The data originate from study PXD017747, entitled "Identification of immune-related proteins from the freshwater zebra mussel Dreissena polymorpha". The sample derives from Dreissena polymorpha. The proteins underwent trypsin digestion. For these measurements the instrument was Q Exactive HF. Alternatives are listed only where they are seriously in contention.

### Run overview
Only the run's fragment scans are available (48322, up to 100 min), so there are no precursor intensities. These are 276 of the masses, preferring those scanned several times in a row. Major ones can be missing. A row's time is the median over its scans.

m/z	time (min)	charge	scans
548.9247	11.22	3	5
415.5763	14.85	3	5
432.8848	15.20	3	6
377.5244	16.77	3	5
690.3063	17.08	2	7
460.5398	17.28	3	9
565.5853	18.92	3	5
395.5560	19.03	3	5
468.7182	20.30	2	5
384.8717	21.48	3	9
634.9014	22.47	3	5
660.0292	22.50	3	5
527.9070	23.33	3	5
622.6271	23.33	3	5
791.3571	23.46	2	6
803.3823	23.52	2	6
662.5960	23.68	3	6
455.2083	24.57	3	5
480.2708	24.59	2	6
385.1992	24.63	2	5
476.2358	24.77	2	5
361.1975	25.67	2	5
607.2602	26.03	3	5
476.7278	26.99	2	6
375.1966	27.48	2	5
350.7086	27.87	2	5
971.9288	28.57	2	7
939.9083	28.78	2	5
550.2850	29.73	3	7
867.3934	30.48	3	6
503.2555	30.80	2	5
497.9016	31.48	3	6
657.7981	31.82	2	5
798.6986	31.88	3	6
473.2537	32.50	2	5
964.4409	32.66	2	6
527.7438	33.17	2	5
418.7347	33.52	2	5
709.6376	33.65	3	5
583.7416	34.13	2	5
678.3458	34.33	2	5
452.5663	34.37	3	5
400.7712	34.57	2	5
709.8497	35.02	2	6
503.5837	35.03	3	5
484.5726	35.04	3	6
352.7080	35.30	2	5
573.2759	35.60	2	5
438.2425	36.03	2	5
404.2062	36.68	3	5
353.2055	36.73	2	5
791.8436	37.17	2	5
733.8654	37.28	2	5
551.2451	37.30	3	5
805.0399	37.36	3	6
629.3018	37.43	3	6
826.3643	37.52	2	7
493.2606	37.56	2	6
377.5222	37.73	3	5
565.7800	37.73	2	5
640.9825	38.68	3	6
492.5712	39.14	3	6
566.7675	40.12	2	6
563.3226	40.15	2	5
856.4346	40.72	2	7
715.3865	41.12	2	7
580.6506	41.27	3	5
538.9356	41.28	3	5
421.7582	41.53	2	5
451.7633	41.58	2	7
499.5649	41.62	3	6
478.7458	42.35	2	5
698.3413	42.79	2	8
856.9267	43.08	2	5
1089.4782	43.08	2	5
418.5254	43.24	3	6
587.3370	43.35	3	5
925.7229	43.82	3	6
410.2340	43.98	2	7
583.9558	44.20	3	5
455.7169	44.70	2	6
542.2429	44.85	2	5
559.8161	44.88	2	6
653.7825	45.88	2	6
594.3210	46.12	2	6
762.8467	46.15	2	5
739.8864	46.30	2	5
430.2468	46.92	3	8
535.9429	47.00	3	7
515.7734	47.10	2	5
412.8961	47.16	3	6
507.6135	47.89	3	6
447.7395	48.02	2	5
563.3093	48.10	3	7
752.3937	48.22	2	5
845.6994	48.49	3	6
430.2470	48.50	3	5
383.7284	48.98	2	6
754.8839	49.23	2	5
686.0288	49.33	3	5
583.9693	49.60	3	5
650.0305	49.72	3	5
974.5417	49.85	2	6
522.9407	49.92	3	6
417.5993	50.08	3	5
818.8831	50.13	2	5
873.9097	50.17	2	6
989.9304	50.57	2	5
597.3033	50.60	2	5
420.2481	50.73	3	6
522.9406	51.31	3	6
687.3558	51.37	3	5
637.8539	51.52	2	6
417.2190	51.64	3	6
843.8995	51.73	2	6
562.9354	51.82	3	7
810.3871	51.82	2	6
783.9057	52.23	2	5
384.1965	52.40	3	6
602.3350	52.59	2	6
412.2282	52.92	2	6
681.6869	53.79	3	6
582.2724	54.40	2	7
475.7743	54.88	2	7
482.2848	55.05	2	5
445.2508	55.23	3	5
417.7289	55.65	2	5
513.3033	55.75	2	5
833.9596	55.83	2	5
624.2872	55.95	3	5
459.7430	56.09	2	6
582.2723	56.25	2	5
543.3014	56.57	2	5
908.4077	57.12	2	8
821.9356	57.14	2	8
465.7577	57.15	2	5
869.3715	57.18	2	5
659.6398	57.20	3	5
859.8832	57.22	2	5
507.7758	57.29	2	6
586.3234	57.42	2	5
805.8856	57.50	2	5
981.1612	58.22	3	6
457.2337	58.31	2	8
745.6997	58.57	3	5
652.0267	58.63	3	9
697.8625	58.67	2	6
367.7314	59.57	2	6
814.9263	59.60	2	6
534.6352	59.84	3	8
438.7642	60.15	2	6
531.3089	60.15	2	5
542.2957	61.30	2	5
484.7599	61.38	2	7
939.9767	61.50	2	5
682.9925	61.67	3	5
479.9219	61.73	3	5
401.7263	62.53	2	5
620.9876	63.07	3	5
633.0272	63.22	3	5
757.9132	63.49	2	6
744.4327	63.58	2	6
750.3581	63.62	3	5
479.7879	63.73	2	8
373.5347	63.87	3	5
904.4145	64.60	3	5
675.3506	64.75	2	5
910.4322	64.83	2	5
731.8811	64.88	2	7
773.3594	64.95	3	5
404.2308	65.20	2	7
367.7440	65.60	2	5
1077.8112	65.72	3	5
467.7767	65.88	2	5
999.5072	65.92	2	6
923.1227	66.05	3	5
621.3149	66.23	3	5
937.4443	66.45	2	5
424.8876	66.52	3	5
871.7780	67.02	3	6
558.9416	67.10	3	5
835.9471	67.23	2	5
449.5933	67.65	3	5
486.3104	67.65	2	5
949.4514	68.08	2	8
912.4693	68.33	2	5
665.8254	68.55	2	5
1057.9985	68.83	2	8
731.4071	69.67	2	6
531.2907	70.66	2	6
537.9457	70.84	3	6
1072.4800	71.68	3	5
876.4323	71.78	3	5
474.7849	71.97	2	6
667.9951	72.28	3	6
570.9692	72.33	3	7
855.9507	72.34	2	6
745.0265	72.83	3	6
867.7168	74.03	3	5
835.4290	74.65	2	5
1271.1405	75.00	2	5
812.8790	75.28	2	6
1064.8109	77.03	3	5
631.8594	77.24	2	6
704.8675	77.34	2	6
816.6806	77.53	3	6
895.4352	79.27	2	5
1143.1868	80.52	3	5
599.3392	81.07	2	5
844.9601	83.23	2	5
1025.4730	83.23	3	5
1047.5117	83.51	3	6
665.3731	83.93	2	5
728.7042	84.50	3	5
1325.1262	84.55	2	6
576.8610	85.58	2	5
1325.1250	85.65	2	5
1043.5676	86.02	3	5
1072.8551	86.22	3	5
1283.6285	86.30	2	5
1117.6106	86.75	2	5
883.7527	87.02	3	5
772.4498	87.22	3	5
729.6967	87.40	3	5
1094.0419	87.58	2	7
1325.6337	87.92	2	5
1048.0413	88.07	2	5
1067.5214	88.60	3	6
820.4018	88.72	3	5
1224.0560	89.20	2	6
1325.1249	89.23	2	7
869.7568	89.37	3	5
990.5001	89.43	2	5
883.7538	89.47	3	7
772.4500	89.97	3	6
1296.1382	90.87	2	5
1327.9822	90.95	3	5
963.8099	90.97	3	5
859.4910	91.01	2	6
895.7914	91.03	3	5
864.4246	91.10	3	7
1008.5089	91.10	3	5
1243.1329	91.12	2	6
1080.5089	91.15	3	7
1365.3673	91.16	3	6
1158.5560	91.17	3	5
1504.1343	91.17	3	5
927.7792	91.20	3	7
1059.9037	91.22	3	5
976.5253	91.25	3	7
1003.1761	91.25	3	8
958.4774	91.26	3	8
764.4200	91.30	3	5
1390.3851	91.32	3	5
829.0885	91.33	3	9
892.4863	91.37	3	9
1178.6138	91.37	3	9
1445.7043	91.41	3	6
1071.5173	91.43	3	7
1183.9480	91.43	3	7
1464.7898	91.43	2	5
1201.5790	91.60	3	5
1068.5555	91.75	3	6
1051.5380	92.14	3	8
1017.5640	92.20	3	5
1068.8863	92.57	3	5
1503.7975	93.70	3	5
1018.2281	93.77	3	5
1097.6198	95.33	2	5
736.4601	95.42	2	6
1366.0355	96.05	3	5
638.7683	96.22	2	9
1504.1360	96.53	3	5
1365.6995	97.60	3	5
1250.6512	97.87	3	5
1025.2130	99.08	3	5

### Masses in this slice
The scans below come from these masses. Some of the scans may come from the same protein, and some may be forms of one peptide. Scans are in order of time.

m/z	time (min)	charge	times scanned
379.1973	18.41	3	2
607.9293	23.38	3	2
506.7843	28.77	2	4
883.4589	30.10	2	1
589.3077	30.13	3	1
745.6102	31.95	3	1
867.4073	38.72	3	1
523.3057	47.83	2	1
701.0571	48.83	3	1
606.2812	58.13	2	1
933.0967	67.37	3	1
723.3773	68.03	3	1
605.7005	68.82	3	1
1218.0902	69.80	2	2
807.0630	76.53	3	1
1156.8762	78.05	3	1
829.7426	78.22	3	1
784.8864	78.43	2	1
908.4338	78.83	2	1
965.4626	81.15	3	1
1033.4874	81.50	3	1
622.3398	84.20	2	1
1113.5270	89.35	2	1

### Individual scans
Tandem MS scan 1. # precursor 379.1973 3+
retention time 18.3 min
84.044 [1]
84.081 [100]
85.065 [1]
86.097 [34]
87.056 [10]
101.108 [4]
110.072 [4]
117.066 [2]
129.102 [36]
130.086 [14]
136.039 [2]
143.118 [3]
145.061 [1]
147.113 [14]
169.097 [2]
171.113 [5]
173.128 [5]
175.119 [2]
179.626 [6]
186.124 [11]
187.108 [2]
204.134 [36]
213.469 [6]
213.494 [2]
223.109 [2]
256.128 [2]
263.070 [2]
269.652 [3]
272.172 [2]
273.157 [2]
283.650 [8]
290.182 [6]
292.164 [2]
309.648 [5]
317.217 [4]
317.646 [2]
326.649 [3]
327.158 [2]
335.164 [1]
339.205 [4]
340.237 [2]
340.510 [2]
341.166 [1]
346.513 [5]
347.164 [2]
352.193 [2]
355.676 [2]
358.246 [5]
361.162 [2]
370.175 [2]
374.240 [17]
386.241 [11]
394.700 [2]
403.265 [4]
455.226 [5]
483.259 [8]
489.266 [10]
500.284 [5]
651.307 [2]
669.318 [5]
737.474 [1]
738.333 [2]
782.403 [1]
Sequences that fit:
  KGSINM(ox)DGLGK | 99%
Fragment matches:
mz,ion
84.081,imm. K-NH3
86.097,imm. L/I
87.056,imm. N
101.108,a(1)+
117.066,int. GS-CO
129.102,y(1)-H2O+
130.086,y(1)-NH3+
143.118,int. GL-CO
145.061,int. GS
147.113,y(1)+
169.097,b(2)-NH3+
171.113,int. GL
186.124,b(2)+
187.108,y(2)-NH3+
204.134,y(2)+
256.128,b(3)-NH3+
263.070,int. M(ox)D
273.157,b(3)+
309.648,y(6)-H2O++
317.217,y(3)+
358.246,a(4)+
374.240,y(4)+
386.241,b(4)+
483.259,b(5)-NH3+
489.266,y(5)+
500.284,b(5)+

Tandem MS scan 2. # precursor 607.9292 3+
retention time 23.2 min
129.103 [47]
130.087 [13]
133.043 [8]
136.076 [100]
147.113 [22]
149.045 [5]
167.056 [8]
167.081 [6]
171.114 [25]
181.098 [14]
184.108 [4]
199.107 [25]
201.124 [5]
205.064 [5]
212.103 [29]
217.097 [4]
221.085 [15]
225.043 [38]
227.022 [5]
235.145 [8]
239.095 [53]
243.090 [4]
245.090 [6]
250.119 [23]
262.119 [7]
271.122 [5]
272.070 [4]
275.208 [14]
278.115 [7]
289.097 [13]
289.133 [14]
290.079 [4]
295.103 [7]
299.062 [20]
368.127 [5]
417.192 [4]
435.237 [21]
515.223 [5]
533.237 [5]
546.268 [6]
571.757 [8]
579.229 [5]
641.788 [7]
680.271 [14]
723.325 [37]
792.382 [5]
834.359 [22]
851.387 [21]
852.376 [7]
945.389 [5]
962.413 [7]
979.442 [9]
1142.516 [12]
Sequences that fit:
  TPNYGM(ox)YQQC(cam)QC(cam)KK | 99%
Fragment matches:
mz,ion
129.103,y(1)-H2O+
130.087,y(1)-NH3+
133.043,imm. C(cam)
136.076,imm. Y
147.113,y(1)+
171.114,a(2)+
181.098,b(2)-H2O+
184.108,int. PN-CO
199.107,b(2)+
205.064,int. GM(ox)
212.103,int. PN
250.119,int. NY-CO
275.208,y(2)+
278.115,int. NY
289.097,int. QC(cam)
289.133,int. C(cam)K
368.127,int. YGM(ox)
417.192,int. QC(cam)K
435.237,y(3)+
515.223,b(5)-H2O+
533.237,b(5)+
546.268,y(4)-NH3+
571.757,y(8)++
680.271,b(6)+
723.325,y(5)+
834.359,y(6)-NH3+
851.387,y(6)+
962.413,y(7)-NH3+
979.442,y(7)+
1142.516,y(8)+

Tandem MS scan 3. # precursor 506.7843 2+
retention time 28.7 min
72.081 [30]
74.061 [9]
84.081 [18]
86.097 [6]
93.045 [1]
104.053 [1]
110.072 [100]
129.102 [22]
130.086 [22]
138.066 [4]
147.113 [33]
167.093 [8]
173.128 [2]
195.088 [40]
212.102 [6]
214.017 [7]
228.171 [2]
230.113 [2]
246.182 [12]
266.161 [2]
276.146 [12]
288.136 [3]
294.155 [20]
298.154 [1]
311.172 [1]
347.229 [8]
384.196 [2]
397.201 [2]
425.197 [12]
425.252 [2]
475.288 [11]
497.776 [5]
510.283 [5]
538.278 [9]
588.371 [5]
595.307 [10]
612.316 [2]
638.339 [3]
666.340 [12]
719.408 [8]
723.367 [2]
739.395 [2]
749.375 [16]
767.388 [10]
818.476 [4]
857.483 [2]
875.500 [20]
Sequences that fit:
  HGVMIGATVK | 99%
Fragment matches:
mz,ion
72.081,imm. V
74.061,imm. T
84.081,imm. K-NH3
86.097,imm. L/I
104.053,imm. M
110.072,imm. H
129.102,y(1)-H2O+
130.086,y(1)-NH3+
147.113,y(1)+
167.093,a(2)+
195.088,b(2)+
212.102,int. GAT-H2O
228.171,y(2)-H2O+
230.113,int. GAT
246.182,y(2)+
266.161,a(3)+
276.146,b(3)-H2O+
288.136,int. GVM
294.155,b(3)+
298.154,b(6)++
347.229,y(3)+
384.196,b(8)++
397.201,a(4)+
425.197,b(4)+
475.288,y(5)+
497.776,precursor-H2O++
510.283,a(5)+
538.278,b(5)+
588.371,y(6)+
595.307,b(6)+
666.340,b(7)+
719.408,y(7)+
739.395,a(8)+
749.375,b(8)-H2O+
767.388,b(8)+
818.476,y(8)+
857.483,y(9)-H2O+
875.500,y(9)+

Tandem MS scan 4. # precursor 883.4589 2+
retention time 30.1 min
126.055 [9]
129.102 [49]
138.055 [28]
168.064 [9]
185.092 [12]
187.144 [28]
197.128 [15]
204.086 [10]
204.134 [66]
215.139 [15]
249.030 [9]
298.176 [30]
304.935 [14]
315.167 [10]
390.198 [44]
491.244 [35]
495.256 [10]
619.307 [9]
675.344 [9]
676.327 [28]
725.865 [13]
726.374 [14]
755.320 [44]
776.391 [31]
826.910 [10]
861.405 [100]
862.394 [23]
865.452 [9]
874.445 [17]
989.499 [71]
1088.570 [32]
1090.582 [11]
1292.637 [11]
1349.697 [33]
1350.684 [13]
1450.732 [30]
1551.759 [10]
Sequences that fit:
  LTTTGGFVKGQGGATGEGK | 99%
Fragment matches:
mz,ion
129.102,y(1)-H2O+
187.144,a(2)+
197.128,b(2)-H2O+
204.134,y(2)+
215.139,b(2)+
298.176,b(3)-H2O+
315.167,y(3)-H2O+
390.198,y(4)+
491.244,y(5)+
495.256,y(11)++
619.307,y(7)+
675.344,y(15)++
676.327,y(8)+
725.865,y(16)++
776.391,y(17)++
826.910,y(18)++
861.405,y(10)+
874.445,precursor-H2O++
989.499,y(11)+
1088.570,y(12)+
1090.582,b(11)+
1292.637,y(14)+
1349.697,y(15)+
1450.732,y(16)+
1551.759,y(17)+

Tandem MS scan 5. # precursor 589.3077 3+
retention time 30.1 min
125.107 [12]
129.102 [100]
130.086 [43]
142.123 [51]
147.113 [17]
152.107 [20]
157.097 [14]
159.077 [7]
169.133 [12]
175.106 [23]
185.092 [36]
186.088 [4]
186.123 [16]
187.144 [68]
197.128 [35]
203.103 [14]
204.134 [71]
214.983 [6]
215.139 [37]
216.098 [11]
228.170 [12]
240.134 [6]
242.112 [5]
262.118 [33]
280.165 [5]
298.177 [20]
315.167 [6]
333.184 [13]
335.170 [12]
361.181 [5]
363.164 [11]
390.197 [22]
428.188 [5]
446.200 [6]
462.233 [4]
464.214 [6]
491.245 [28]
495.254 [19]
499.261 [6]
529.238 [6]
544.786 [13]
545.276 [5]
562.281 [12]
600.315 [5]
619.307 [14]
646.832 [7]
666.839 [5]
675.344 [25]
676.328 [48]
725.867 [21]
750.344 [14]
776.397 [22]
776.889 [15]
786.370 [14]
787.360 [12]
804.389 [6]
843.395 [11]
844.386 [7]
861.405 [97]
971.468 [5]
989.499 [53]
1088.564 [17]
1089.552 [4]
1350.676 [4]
The same neutral mass as scan 4, at another charge and at about the same time. Recurring here: scan 4's y(8)+, y(10)+, y(11)+, y(11)++, y(12)+, y(15)++, y(16)++ and y(17)++.
Sequences that fit:
  LTTTGGFVKGQGGATGEGK | 99%
Fragment matches:
mz,ion
129.102,y(1)-H2O+
130.086,y(1)-NH3+
147.113,y(1)+
159.077,int. TG
175.106,int. TT-CO
185.092,int. TT-H2O
186.088,int. GQ
186.123,y(2)-H2O+
187.144,a(2)+
197.128,b(2)-H2O+
203.103,int. TT
204.134,y(2)+
215.139,b(2)+
216.098,int. TGG
228.170,int. VK
262.118,int. GGF
298.177,b(3)-H2O+
315.167,y(3)-H2O+
363.164,int. TGGF
390.197,y(4)+
491.245,y(5)+
495.254,y(11)++
544.786,y(12)++
562.281,y(6)+
619.307,y(7)+
646.832,y(14)++
675.344,y(15)++
676.328,y(8)+
725.867,y(16)++
776.397,y(17)++
786.370,y(9)-H2O+
787.360,y(9)-NH3+
804.389,y(9)+
843.395,y(10)-H2O+
844.386,y(10)-NH3+
861.405,y(10)+
989.499,y(11)+
1088.564,y(12)+

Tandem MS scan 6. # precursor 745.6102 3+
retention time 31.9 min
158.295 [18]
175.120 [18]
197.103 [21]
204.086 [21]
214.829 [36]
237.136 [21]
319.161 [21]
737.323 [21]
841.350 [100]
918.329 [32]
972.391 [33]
Sequences that fit:
  GRPC(cam)C(cam)DDGC(cam)GQMSC(cam)FQGDK | 60%
Fragment matches:
mz,ion
197.103,b(2)-NH3+
319.161,y(3)+
841.350,y(7)+
918.329,b(8)+
972.391,y(8)+

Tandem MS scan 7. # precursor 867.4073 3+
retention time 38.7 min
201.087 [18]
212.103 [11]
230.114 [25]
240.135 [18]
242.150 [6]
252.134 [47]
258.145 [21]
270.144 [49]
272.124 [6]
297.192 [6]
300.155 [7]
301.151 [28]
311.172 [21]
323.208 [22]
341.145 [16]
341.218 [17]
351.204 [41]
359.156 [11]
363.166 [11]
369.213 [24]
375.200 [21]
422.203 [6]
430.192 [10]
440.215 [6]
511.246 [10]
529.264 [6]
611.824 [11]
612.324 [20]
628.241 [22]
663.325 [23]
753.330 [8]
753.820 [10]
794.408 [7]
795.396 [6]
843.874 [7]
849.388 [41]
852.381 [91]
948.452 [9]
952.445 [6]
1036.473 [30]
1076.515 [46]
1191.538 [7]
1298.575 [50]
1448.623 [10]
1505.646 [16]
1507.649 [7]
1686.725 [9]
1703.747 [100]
Sequences that fit:
  VASAAEPATVPTGPC(cam)DGAVGEC(cam)KGNGK | 90%
Fragment matches:
mz,ion
201.087,int. AE
212.103,int. ASA-H2O
230.114,int. ASA
240.135,b(3)-H2O+
252.134,int. PAT-H2O
258.145,b(3)+
270.144,int. PAT
272.124,int. AAE
301.151,y(3)-NH3+
311.172,b(4)-H2O+
359.156,int. SAAE
369.213,int. PATV
375.200,y(4)+
511.246,b(6)-H2O+
529.264,b(6)+
628.241,int. PTGPC(cam)D
663.325,y(6)+
753.330,y(15)++
843.874,y(17)-NH3++
849.388,y(8)+
852.381,y(17)++
948.452,y(9)+
952.445,y(19)++
1036.473,y(21)++
1076.515,y(11)+
1191.538,y(12)+
1448.623,y(14)+
1505.646,y(15)+
1686.725,y(17)-NH3+
1703.747,y(17)+

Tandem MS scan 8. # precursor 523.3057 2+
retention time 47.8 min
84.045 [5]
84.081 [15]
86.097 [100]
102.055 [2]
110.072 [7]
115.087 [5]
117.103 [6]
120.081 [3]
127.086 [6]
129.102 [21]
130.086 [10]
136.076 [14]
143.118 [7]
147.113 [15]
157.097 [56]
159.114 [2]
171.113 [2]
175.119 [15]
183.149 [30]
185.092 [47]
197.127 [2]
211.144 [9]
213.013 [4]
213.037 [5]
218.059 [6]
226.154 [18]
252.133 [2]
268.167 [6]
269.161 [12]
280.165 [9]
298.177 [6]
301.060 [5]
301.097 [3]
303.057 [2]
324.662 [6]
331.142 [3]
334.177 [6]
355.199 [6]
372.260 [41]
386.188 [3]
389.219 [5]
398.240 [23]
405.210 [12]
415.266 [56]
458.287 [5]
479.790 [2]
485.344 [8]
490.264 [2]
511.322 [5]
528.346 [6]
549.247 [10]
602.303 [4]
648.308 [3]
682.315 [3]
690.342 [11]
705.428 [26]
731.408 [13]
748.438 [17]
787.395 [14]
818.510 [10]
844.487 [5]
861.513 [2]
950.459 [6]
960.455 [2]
Sequences that fit:
  SPIGYLPK(carb)K | 90%
Fragment matches:
mz,ion
84.081,imm. K-NH3
86.097,imm. L/I
129.102,y(1)-H2O+
130.086,y(1)-NH3+
136.076,imm. Y
143.118,int. IG-CO
147.113,y(1)+
157.097,a(2)+
171.113,int. IG
183.149,int. PI-CO
185.092,b(2)+
211.144,int. PI
268.167,int. PIG
269.161,int. PK(carb)
280.165,b(3)-H2O+
298.177,b(3)+
334.177,int. IGY
355.199,b(4)+
398.240,y(3)-NH3+
415.266,y(3)+
479.790,y(8)++
511.322,y(4)-NH3+
528.346,y(4)+
731.408,y(6)-NH3+
748.438,y(6)+
844.487,y(7)-NH3+
861.513,y(7)+

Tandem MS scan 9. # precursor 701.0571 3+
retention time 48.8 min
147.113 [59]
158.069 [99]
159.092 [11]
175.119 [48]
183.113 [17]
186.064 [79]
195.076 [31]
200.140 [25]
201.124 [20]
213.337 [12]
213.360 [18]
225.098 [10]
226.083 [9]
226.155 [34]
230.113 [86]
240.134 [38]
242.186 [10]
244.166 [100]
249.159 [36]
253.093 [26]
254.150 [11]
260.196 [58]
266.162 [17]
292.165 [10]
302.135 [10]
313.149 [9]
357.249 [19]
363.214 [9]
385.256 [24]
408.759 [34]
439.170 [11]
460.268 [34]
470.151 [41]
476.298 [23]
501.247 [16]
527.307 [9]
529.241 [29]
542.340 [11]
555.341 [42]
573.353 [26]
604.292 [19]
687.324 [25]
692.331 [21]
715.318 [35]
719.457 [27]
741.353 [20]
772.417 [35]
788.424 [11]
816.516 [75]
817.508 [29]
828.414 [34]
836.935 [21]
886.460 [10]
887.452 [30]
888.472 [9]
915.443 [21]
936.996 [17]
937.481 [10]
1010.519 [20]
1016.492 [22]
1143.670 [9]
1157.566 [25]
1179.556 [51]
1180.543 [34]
Sequences that fit:
  YLDHWLSLEKPPHKLPK | 99%
Fragment matches:
mz,ion
147.113,y(1)+
159.092,imm. W
226.155,y(2)-H2O+
244.166,y(2)+
249.159,a(2)+
357.249,y(3)+
363.214,int. PHK
408.759,y(7)++
439.170,int. DHW
460.268,int. KPPH
476.298,int. PHKL
501.247,a(4)+
529.241,b(4)+
573.353,int. PPHKL
687.324,a(5)+
715.318,b(5)+
719.457,y(6)+
816.516,y(7)+
828.414,b(6)+
915.443,b(7)+
1010.519,b(8)-H2O+
1157.566,b(9)+

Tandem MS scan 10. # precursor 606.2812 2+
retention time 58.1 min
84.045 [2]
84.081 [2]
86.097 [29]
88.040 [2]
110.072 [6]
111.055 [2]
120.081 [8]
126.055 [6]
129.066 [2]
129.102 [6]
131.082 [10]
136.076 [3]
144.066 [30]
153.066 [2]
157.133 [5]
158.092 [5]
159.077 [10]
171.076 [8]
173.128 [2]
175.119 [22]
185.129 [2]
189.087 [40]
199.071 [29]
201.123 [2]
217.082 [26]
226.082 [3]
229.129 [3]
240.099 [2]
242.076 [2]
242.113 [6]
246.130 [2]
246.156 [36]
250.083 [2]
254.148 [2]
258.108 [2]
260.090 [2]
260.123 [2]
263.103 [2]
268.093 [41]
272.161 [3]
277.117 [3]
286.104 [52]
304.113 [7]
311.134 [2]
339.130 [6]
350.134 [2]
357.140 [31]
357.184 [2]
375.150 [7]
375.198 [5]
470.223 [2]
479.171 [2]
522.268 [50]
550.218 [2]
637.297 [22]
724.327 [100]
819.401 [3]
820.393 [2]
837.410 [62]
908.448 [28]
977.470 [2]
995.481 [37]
Sequences that fit:
  DTSALSDFEAR | 75%
Fragment matches:
mz,ion
84.045,imm. E-H2O
86.097,imm. L/I
88.040,a(1)+
120.081,imm. F
131.082,int. SA-CO
157.133,int. AL-CO
158.092,y(1)-NH3+
159.077,int. SA
173.128,int. LS-CO
175.119,y(1)+
185.129,int. AL
189.087,a(2)+
199.071,b(2)-H2O+
201.123,int. LS
217.082,b(2)+
229.129,y(2)-NH3+
242.113,int. TSA-H2O
246.156,y(2)+
254.148,int. SAL-H2O
260.123,int. TSA
263.103,int. DF
272.161,int. SAL
277.117,int. FE
286.104,b(3)-H2O+
304.113,b(3)+
350.134,int. SDF
357.140,b(4)-H2O+
357.184,y(3)-H2O+
375.150,b(4)+
375.198,y(3)+
470.223,b(5)-H2O+
522.268,y(4)+
637.297,y(5)+
724.327,y(6)+
819.401,y(7)-H2O+
837.410,y(7)+
908.448,y(8)+
977.470,y(9)-H2O+
995.481,y(9)+

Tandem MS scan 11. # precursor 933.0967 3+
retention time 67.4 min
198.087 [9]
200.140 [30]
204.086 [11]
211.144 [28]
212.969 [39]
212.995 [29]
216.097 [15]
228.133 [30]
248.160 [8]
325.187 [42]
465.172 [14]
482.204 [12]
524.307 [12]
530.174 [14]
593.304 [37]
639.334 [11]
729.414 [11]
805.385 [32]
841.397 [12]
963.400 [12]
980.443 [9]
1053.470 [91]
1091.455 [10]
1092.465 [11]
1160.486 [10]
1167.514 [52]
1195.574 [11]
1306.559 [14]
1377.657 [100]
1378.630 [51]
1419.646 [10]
Sequences that fit: no confident match

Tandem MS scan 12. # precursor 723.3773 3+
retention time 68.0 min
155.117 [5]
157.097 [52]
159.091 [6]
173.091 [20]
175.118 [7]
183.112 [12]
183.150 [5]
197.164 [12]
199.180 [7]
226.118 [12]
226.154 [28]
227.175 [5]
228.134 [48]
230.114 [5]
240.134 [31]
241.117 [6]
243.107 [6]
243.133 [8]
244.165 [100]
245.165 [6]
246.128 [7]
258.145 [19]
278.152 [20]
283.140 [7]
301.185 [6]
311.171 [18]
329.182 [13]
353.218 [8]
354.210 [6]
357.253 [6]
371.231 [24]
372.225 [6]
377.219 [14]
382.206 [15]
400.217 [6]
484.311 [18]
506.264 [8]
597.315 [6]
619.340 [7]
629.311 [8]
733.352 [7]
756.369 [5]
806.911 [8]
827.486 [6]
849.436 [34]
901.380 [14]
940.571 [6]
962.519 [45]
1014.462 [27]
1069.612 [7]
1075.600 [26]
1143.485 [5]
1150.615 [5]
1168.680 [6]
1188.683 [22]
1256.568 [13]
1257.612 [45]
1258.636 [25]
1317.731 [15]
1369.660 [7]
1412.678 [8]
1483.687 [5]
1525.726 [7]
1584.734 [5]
Sequences that fit:
  GVATAGVINQPFHNFEEIPK | 90%
Fragment matches:
mz,ion
157.097,b(2)+
226.154,y(2)-H2O+
228.134,b(3)+
230.114,int. TAG
244.165,y(2)+
301.185,a(4)+
311.171,b(4)-H2O+
329.182,b(4)+
357.253,y(3)+
372.225,a(5)+
382.206,b(5)-H2O+
400.217,b(5)+
597.315,y(5)-H2O+
629.311,y(10)++
806.911,y(13)++
1257.612,y(10)+

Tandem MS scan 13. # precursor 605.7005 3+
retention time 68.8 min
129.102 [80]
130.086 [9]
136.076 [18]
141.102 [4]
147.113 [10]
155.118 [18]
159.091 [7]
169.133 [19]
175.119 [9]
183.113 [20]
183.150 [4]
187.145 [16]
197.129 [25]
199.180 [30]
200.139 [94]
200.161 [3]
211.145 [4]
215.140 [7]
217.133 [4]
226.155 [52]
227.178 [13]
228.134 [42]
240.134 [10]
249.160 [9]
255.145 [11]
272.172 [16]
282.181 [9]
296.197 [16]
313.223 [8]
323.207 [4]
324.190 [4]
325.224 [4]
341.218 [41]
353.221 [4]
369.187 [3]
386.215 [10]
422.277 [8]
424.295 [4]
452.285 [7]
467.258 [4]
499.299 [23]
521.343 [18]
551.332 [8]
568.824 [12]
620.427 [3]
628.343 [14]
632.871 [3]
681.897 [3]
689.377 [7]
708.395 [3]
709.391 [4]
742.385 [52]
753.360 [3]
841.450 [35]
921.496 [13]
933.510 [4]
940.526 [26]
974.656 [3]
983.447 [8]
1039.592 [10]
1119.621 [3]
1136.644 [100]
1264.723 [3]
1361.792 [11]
Sequences that fit:
  NLLIPKPVVVNELNPR | 99%
Fragment matches:
mz,ion
169.133,int. PV-CO
175.119,y(1)+
183.150,int. IP-CO
197.129,int. PV
199.180,int. LL-CO
200.139,a(2)+
211.145,int. IP
226.155,int. PK
227.178,int. LL
228.134,b(2)+
255.145,y(2)-NH3+
272.172,y(2)+
296.197,int. PVV
313.223,a(3)+
323.207,b(3)-H2O+
324.190,b(3)-NH3+
325.224,int. KPV
341.218,b(3)+
369.187,y(3)-NH3+
386.215,y(3)+
422.277,int. PKPV
424.295,int. KPVV
499.299,y(4)+
521.343,int. PKPVV
568.824,y(10)++
628.343,y(5)+
632.871,y(11)++
742.385,y(6)+
841.450,y(7)+
940.526,y(8)+
1039.592,y(9)+
1119.621,y(10)-NH3+
1136.644,y(10)+
1361.792,y(12)+

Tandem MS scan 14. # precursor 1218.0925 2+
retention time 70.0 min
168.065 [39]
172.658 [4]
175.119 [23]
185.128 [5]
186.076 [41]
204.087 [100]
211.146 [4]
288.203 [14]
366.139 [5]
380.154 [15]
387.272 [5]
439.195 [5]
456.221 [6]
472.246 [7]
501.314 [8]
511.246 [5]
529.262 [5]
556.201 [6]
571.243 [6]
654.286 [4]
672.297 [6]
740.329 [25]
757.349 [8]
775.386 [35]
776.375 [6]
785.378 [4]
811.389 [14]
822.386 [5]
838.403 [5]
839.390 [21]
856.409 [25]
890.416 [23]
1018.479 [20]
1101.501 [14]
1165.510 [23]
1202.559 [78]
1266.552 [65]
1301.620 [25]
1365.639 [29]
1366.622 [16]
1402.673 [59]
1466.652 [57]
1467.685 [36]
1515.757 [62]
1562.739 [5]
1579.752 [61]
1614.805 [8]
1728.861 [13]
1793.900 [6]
Sequences that fit:
  ALTDAGNNVLTVTM(ox)QDC(cam)NNVIR | 99%
Fragment matches:
mz,ion
175.119,y(1)+
185.128,b(2)+
288.203,y(2)+
387.272,y(3)+
472.246,b(5)+
501.314,y(4)+
511.246,b(6)-H2O+
529.262,b(6)+
740.329,b(8)-NH3+
757.349,b(8)+
775.386,y(6)+
838.403,b(9)-H2O+
839.390,b(9)-NH3+
856.409,b(9)+
890.416,y(7)+
1018.479,y(8)+
1165.510,y(9)+
1202.559,y(10)-CH4SO+
1266.552,y(10)+
1301.620,y(11)-CH4SO+
1365.639,y(11)+
1402.673,y(12)-CH4SO+
1515.757,y(13)-CH4SO+
1562.739,y(13)-NH3+
1579.752,y(13)+
1728.861,y(15)-CH4SO+

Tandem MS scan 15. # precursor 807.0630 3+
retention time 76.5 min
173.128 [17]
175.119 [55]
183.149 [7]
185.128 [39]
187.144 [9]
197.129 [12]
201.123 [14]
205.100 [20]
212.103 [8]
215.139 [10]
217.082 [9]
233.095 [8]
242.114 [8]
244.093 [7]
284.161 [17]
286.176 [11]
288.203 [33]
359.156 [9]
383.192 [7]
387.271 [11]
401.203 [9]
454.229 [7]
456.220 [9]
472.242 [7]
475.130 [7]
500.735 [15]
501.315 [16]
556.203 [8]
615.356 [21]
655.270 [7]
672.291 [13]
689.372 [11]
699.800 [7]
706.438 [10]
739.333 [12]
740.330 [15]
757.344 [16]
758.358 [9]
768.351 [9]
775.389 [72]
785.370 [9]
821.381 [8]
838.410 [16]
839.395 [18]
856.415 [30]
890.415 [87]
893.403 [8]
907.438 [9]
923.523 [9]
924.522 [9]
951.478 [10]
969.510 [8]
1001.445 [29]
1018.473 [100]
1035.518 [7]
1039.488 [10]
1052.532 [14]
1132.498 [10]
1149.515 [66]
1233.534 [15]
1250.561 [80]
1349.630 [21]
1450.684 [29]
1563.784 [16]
Compared with scan 14, this peptide measures about 16.00 Da lighter. The peaks in common include that scan's b(9)+, y(1)+, y(2)+, y(3)+, y(4)+, y(6)+, y(7)+ and y(8)+. Moved by the same mass: that scan's y(9)+ to 1149.515, y(10)+ to 1250.561, y(11)+ to 1349.630.
Sequences that fit:
  ALTDAGNNVLTVTMQDC(cam)NNVIR | 99%
Fragment matches:
mz,ion
173.128,int. TV-CO
175.119,y(1)+
185.128,b(2)+
187.144,int. LT-CO
197.129,int. LT-H2O
201.123,int. TV
205.100,int. TM-CO
215.139,int. LT
217.082,int. TD
233.095,int. TM
244.093,int. QD
286.176,b(3)+
288.203,y(2)+
383.192,b(4)-H2O+
387.271,y(3)+
401.203,b(4)+
454.229,b(5)-H2O+
472.242,b(5)+
500.735,y(8)-H2O++
501.315,y(4)+
615.356,y(5)+
739.333,b(8)-H2O+
757.344,b(8)+
758.358,y(6)-NH3+
775.389,y(6)+
838.410,b(9)-H2O+
839.395,b(9)-NH3+
856.415,b(9)+
890.415,y(7)+
1001.445,y(8)-NH3+
1018.473,y(8)+
1052.532,b(11)-H2O+
1149.515,y(9)+
1233.534,y(10)-NH3+
1250.561,y(10)+
1349.630,y(11)+
1450.684,y(12)+

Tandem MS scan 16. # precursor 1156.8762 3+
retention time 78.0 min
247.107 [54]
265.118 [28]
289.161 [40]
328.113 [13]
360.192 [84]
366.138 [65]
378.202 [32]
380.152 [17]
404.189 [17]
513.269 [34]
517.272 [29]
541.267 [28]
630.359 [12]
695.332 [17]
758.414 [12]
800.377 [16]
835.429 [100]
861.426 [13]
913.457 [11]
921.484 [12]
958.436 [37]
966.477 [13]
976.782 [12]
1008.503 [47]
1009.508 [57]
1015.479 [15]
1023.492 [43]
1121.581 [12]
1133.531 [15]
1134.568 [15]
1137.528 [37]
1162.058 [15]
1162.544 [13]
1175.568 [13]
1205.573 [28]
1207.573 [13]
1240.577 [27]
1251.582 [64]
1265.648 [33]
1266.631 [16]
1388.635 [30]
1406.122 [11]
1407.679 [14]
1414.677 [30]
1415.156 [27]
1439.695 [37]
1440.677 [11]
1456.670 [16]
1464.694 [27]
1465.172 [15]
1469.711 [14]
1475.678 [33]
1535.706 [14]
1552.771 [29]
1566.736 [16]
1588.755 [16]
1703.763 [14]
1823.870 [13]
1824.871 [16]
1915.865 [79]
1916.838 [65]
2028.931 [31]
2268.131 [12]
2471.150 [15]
Sequences that fit:
  YTLYVN(deam)SFASGHVLPDDLSHNNGMPFSTIDR | 35%
Fragment matches:
mz,ion
247.107,b(2)-H2O+
265.118,b(2)+
328.113,int. PDD
360.192,b(3)-H2O+
378.202,b(3)+
513.269,a(4)+
541.267,b(4)+
835.429,y(7)+
958.436,y(17)++
966.477,y(8)+
1023.492,y(9)+
1137.528,y(10)+
1240.577,y(23)++
1251.582,y(11)+
1388.635,y(12)+
1406.122,y(26)-H2O++
1415.156,y(26)++
1440.677,b(13)+
1464.694,y(27)++
1475.678,y(13)+
1588.755,y(14)+
1703.763,y(15)+
1915.865,y(17)+
2028.931,y(18)+

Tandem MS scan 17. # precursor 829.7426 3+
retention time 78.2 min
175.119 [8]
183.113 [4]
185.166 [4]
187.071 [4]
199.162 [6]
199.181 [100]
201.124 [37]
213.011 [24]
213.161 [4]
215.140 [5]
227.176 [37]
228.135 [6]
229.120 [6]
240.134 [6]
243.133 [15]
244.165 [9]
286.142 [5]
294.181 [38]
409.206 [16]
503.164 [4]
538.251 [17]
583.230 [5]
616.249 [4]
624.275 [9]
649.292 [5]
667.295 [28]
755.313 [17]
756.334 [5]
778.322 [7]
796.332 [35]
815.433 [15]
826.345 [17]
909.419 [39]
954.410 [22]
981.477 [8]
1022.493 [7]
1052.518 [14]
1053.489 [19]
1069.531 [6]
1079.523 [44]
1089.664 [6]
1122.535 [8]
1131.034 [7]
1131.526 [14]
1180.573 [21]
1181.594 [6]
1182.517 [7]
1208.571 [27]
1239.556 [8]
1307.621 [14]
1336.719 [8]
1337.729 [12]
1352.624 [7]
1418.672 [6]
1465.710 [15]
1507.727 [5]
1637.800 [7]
Sequences that fit:
  ILSANVDHMAQVEGLLEEEDFK | 99%
Fragment matches:
mz,ion
183.113,int. LS-H2O
187.071,int. EG
199.181,a(2)+
201.124,int. LS
215.140,int. LE-CO
227.176,b(2)+
228.135,int. QV
229.120,int. VE
243.133,int. LE
286.142,int. VEG
294.181,y(2)+
409.206,y(3)+
503.164,int. EEED
538.251,y(4)+
649.292,y(5)-H2O+
667.295,y(5)+
778.322,y(6)-H2O+
796.332,y(6)+
909.419,y(7)+
981.477,b(9)+
1022.493,y(8)+
1052.518,b(10)+
1079.523,y(9)+
1131.034,y(20)++
1131.526,y(20)++ M+1
1180.573,b(11)+
1208.571,y(10)+
1307.621,y(11)+
1418.672,y(12)-NH3+
1465.710,b(14)+
1637.800,y(14)+

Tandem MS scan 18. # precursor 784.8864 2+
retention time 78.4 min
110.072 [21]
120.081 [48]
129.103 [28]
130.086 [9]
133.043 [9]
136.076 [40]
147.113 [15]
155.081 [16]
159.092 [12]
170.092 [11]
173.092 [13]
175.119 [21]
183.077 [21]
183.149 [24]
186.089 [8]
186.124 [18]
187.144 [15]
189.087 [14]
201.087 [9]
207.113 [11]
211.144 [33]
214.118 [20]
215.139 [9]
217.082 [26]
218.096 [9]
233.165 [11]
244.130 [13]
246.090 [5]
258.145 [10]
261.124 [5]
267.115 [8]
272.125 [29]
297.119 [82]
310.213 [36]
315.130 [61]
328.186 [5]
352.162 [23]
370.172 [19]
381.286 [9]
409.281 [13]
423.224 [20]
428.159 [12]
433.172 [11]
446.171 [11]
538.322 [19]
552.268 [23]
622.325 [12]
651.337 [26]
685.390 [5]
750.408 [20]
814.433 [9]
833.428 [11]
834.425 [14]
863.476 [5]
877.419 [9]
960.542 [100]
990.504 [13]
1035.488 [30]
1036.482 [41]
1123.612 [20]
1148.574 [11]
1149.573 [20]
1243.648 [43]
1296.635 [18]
Sequences that fit:
  EANMYPIVVEFEK | 99%
Fragment matches:
mz,ion
120.081,imm. F
129.103,y(1)-H2O+
130.086,y(1)-NH3+
136.076,imm. Y
147.113,y(1)+
173.092,a(2)+
183.077,b(2)-H2O+
183.149,int. PI-CO
186.089,int. AN
201.087,b(2)+
211.144,int. PI
218.096,int. NM-CO
246.090,int. NM
258.145,y(2)-H2O+
261.124,int. YP
297.119,b(3)-H2O+
310.213,int. PIV
315.130,b(3)+
328.186,int. VVE
409.281,int. PIVV
423.224,y(3)+
428.159,b(4)-H2O+
446.171,b(4)+
538.322,int. PIVVE
552.268,y(4)+
651.337,y(5)+
685.390,int. PIVVEF
750.408,y(6)+
960.542,y(8)+
1123.612,y(9)+
Likely interfering peptide: DGVFLSDVNTGWTR [z=2] - y(1)+ 175.119, b(3)+ 272.125, y(7)+ 833.428, y(9)+ 1035.488, y(10)+ 1148.574

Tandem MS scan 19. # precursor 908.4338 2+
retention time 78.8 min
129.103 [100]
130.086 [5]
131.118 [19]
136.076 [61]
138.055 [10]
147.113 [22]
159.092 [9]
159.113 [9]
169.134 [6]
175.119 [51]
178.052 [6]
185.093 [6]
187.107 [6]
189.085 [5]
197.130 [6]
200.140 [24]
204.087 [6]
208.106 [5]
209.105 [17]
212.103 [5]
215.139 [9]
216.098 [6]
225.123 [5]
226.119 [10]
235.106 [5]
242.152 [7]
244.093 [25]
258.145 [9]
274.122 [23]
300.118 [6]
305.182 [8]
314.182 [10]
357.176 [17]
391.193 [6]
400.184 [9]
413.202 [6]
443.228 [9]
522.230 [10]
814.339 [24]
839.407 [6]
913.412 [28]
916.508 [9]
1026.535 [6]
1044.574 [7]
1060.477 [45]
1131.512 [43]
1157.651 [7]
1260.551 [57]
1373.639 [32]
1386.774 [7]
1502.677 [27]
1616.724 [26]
Sequences that fit:
  AKNELEAFVYEMTDR | 99%
Fragment matches:
mz,ion
136.076,imm. Y
175.119,y(1)+
200.140,b(2)+
216.098,int. NE-CO
244.093,int. NE
314.182,b(3)+
357.176,int. NEL
391.193,y(3)+
443.228,b(4)+
522.230,y(4)+
814.339,y(6)+
913.412,y(7)+
1060.477,y(8)+
1131.512,y(9)+
1260.551,y(10)+
1373.639,y(11)+
1502.677,y(12)+
1616.724,y(13)+

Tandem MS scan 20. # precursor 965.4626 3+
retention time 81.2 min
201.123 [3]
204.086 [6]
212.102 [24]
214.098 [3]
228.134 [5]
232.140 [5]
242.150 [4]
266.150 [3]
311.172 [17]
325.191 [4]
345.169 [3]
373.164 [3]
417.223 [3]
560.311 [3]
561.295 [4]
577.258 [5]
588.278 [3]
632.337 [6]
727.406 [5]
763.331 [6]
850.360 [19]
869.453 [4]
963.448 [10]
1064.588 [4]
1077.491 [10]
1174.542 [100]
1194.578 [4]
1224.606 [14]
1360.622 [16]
Sequences that fit:
  SKIFM(ox)ITNLC(cam)PNVWPNLSWC(cam)NQR | 90%
Fragment matches:
mz,ion
201.123,int. LS
212.102,int. PN
228.134,int. NL
311.172,int. PNV
417.223,y(3)+
577.258,y(4)+
763.331,y(5)+
850.360,y(6)+
963.448,y(7)+
1064.588,b(9)+
1077.491,y(8)+
1174.542,y(9)+
1224.606,b(10)+
1360.622,y(10)+

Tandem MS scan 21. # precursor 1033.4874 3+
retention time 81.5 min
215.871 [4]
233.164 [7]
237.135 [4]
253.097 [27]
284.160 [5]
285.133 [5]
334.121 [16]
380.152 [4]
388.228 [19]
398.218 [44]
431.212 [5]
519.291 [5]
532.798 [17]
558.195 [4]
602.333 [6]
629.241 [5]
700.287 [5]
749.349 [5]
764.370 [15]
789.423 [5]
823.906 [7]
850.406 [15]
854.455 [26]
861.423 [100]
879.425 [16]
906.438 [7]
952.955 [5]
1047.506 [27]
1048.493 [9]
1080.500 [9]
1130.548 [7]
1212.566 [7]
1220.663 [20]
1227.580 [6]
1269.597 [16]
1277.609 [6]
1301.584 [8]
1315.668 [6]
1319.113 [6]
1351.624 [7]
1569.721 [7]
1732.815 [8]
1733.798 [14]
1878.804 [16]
Sequences that fit:
  IFHVNWFRVDEEGQFM(ox)WPGFGDNVR | 90%
Fragment matches:
mz,ion
233.164,a(2)+
237.135,int. HV
285.133,int. FH
334.121,int. M(ox)W
388.228,y(3)+
398.218,b(3)+
431.212,y(8)++
764.370,y(7)+
861.423,y(8)+
879.425,b(14)++
952.955,b(15)++
1047.506,y(9)+
1277.609,y(11)-CH4SO+
1301.584,y(21)++

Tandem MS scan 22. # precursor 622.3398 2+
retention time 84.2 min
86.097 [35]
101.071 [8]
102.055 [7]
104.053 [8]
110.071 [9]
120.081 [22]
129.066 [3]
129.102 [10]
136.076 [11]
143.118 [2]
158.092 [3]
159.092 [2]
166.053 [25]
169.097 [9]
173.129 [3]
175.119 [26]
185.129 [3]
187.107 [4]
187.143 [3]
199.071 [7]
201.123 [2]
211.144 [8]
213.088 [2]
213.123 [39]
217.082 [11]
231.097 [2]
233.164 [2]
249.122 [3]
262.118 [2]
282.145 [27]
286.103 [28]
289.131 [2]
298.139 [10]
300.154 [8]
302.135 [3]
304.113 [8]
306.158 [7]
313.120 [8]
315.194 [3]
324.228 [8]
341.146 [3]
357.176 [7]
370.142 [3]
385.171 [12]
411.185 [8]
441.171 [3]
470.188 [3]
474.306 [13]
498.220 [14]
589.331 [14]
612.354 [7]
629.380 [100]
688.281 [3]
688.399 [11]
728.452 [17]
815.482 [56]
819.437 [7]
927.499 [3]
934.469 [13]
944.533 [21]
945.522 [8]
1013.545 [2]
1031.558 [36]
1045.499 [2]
Sequences that fit:
  (ac)-AVSESVPLLMR | 99%
Fragment matches:
mz,ion
86.097,imm. L/I
102.055,imm. E
104.053,imm. M
158.092,y(1)-NH3+
169.097,int. VS-H2O
175.119,y(1)+
185.129,a(2)+
187.107,int. VS
199.071,int. SE-H2O
211.144,int. PL
213.123,b(2)+
217.082,int. SE
282.145,b(3)-H2O+
286.103,int. SES-H2O
289.131,y(2)-NH3+
300.154,b(3)+
304.113,int. SES
306.158,y(2)+
315.194,y(5)++
324.228,int. PLL
411.185,b(4)-H2O+
498.220,b(5)-H2O+
612.354,y(5)-NH3+
629.380,y(5)+
728.452,y(6)+
815.482,y(7)+
927.499,y(8)-NH3+
944.533,y(8)+
1013.545,y(9)-H2O+
1031.558,y(9)+

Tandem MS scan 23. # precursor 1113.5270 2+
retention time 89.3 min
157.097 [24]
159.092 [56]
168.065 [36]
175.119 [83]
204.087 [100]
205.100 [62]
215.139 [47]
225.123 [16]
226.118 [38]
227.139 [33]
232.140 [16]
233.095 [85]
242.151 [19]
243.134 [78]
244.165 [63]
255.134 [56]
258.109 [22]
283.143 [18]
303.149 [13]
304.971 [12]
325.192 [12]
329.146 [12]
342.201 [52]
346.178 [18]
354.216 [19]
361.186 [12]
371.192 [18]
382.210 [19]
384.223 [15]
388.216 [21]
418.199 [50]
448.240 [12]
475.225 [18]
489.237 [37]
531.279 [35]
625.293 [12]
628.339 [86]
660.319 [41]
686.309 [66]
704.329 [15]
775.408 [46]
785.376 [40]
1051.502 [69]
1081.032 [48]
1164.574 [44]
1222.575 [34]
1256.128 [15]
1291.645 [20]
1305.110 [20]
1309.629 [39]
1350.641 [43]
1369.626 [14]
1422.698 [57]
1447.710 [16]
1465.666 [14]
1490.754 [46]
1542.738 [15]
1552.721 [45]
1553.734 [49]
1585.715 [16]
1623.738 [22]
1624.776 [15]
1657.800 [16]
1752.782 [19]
Sequences that fit:
  TMLQEASDWLYEVEEGTPK | 90%
Fragment matches:
mz,ion
159.092,imm. W
205.100,a(2)+
227.139,y(2)-NH3+
233.095,b(2)+
244.165,y(2)+
329.146,int. QEA
346.178,b(3)+
371.192,int. LQE
384.223,y(4)-H2O+
531.279,y(5)+
660.319,y(6)+
1051.502,y(9)+
1164.574,y(10)+
1350.641,y(11)+
1465.666,y(12)+
1552.721,y(13)+
1553.734,y(13)+ M+1
1623.738,y(14)+
1752.782,y(15)+

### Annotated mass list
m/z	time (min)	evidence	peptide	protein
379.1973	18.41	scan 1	KGSINM(ox)DGLGK	phosphoenolpyruvate carboxykinase (GTP) (A0A9D4E6I1)
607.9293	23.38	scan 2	TPNYGM(ox)YQQC(cam)QC(cam)KK	Cellulase (A0A9D4HNF6)
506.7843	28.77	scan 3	HGVMIGATVK	phosphoenolpyruvate carboxykinase (GTP) (A0A9D4E6I1)
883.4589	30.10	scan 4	LTTTGGFVKGQGGATGEGK	Cellulase (A0A9D4HNF6)
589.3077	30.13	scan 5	LTTTGGFVKGQGGATGEGK	Cellulase (A0A9D4HNF6)
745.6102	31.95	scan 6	GRPC(cam)C(cam)DDGC(cam)GQMSC(cam)FQGDK (uncertain)	WAP domain-containing protein (A0A9D4R4U9), if the peptide is right
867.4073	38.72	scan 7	VASAAEPATVPTGPC(cam)DGAVGEC(cam)KGNGK	WAP domain-containing protein (A0A9D4R4U9)
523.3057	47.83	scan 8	SPIGYLPK(carb)K	phosphoenolpyruvate carboxykinase (GTP) (A0A9D4E6I1)
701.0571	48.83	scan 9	YLDHWLSLEKPPHKLPK	phosphoenolpyruvate carboxykinase (GTP) (A0A9D4E6I1)
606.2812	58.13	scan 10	DTSALSDFEAR (uncertain)	-
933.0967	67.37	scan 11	unassigned	-
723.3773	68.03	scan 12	GVATAGVINQPFHNFEEIPK	3'(2'),5'-bisphosphate nucleotidase 1 (A0A9D4L9D6)
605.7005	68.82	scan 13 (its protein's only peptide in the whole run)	NLLIPKPVVVNELNPR	Uncharacterized protein (A0A9D4MQT7) (rests on one peptide)
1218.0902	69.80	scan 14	ALTDAGNNVLTVTM(ox)QDC(cam)NNVIR	Fibrinogen C-terminal domain-containing protein (A0A9D4H1Y3)
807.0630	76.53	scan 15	ALTDAGNNVLTVTMQDC(cam)NNVIR	Fibrinogen C-terminal domain-containing protein (A0A9D4H1Y3)
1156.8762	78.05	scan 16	YTLYVN(deam)SFASGHVLPDDLSHNNGMPFSTIDR (only a guess)	Fibrinogen C-terminal domain-containing protein (A0A9D4H1Y3), if the peptide is right
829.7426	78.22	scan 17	ILSANVDHMAQVEGLLEEEDFK	Hypoxia up-regulated protein 1 (A0A9D4GY04)
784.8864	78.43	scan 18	EANMYPIVVEFEK	Hypoxia up-regulated protein 1 (A0A9D4GY04)
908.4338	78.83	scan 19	AKNELEAFVYEMTDR	Hypoxia up-regulated protein 1 (A0A9D4GY04)
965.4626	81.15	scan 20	SKIFM(ox)ITNLC(cam)PNVWPNLSWC(cam)NQR	Cellulase (A0A9D4HNF6)
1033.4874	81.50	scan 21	IFHVNWFRVDEEGQFM(ox)WPGFGDNVR	phosphoenolpyruvate carboxykinase (GTP) (A0A9D4E6I1)
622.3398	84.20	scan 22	(ac)-AVSESVPLLMR	3'(2'),5'-bisphosphate nucleotidase 1 (A0A9D4L9D6)
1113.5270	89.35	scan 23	TMLQEASDWLYEVEEGTPK	Hypoxia up-regulated protein 1 (A0A9D4GY04)

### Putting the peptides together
- Scans 1, 3, 8, 9 and 21: 5 peptides of phosphoenolpyruvate carboxykinase (GTP) (DPMN_174514, A0A9D4E6I1). These scans cover residues 473-482, 514-555 and 574-592 of its 650 residues.
- Scans 2, 4, 5 and 20: 3 peptides of Cellulase (DPMN_050895, A0A9D4HNF6). These scans cover residues 94-135 and 185-198 of its 206 residues.
- Scans 12 and 22: 2 peptides of 3'(2'),5'-bisphosphate nucleotidase 1 (DPMN_095402, A0A9D4L9D6). These scans cover residues 2-12 and 146-165 of its 372 residues.
- Scans 17, 18, 19 and 23: 4 peptides of Hypoxia up-regulated protein 1 (DPMN_127647, A0A9D4GY04). These scans cover residues 311-332, 431-443, 734-748 and 768-786 of its 1013 residues.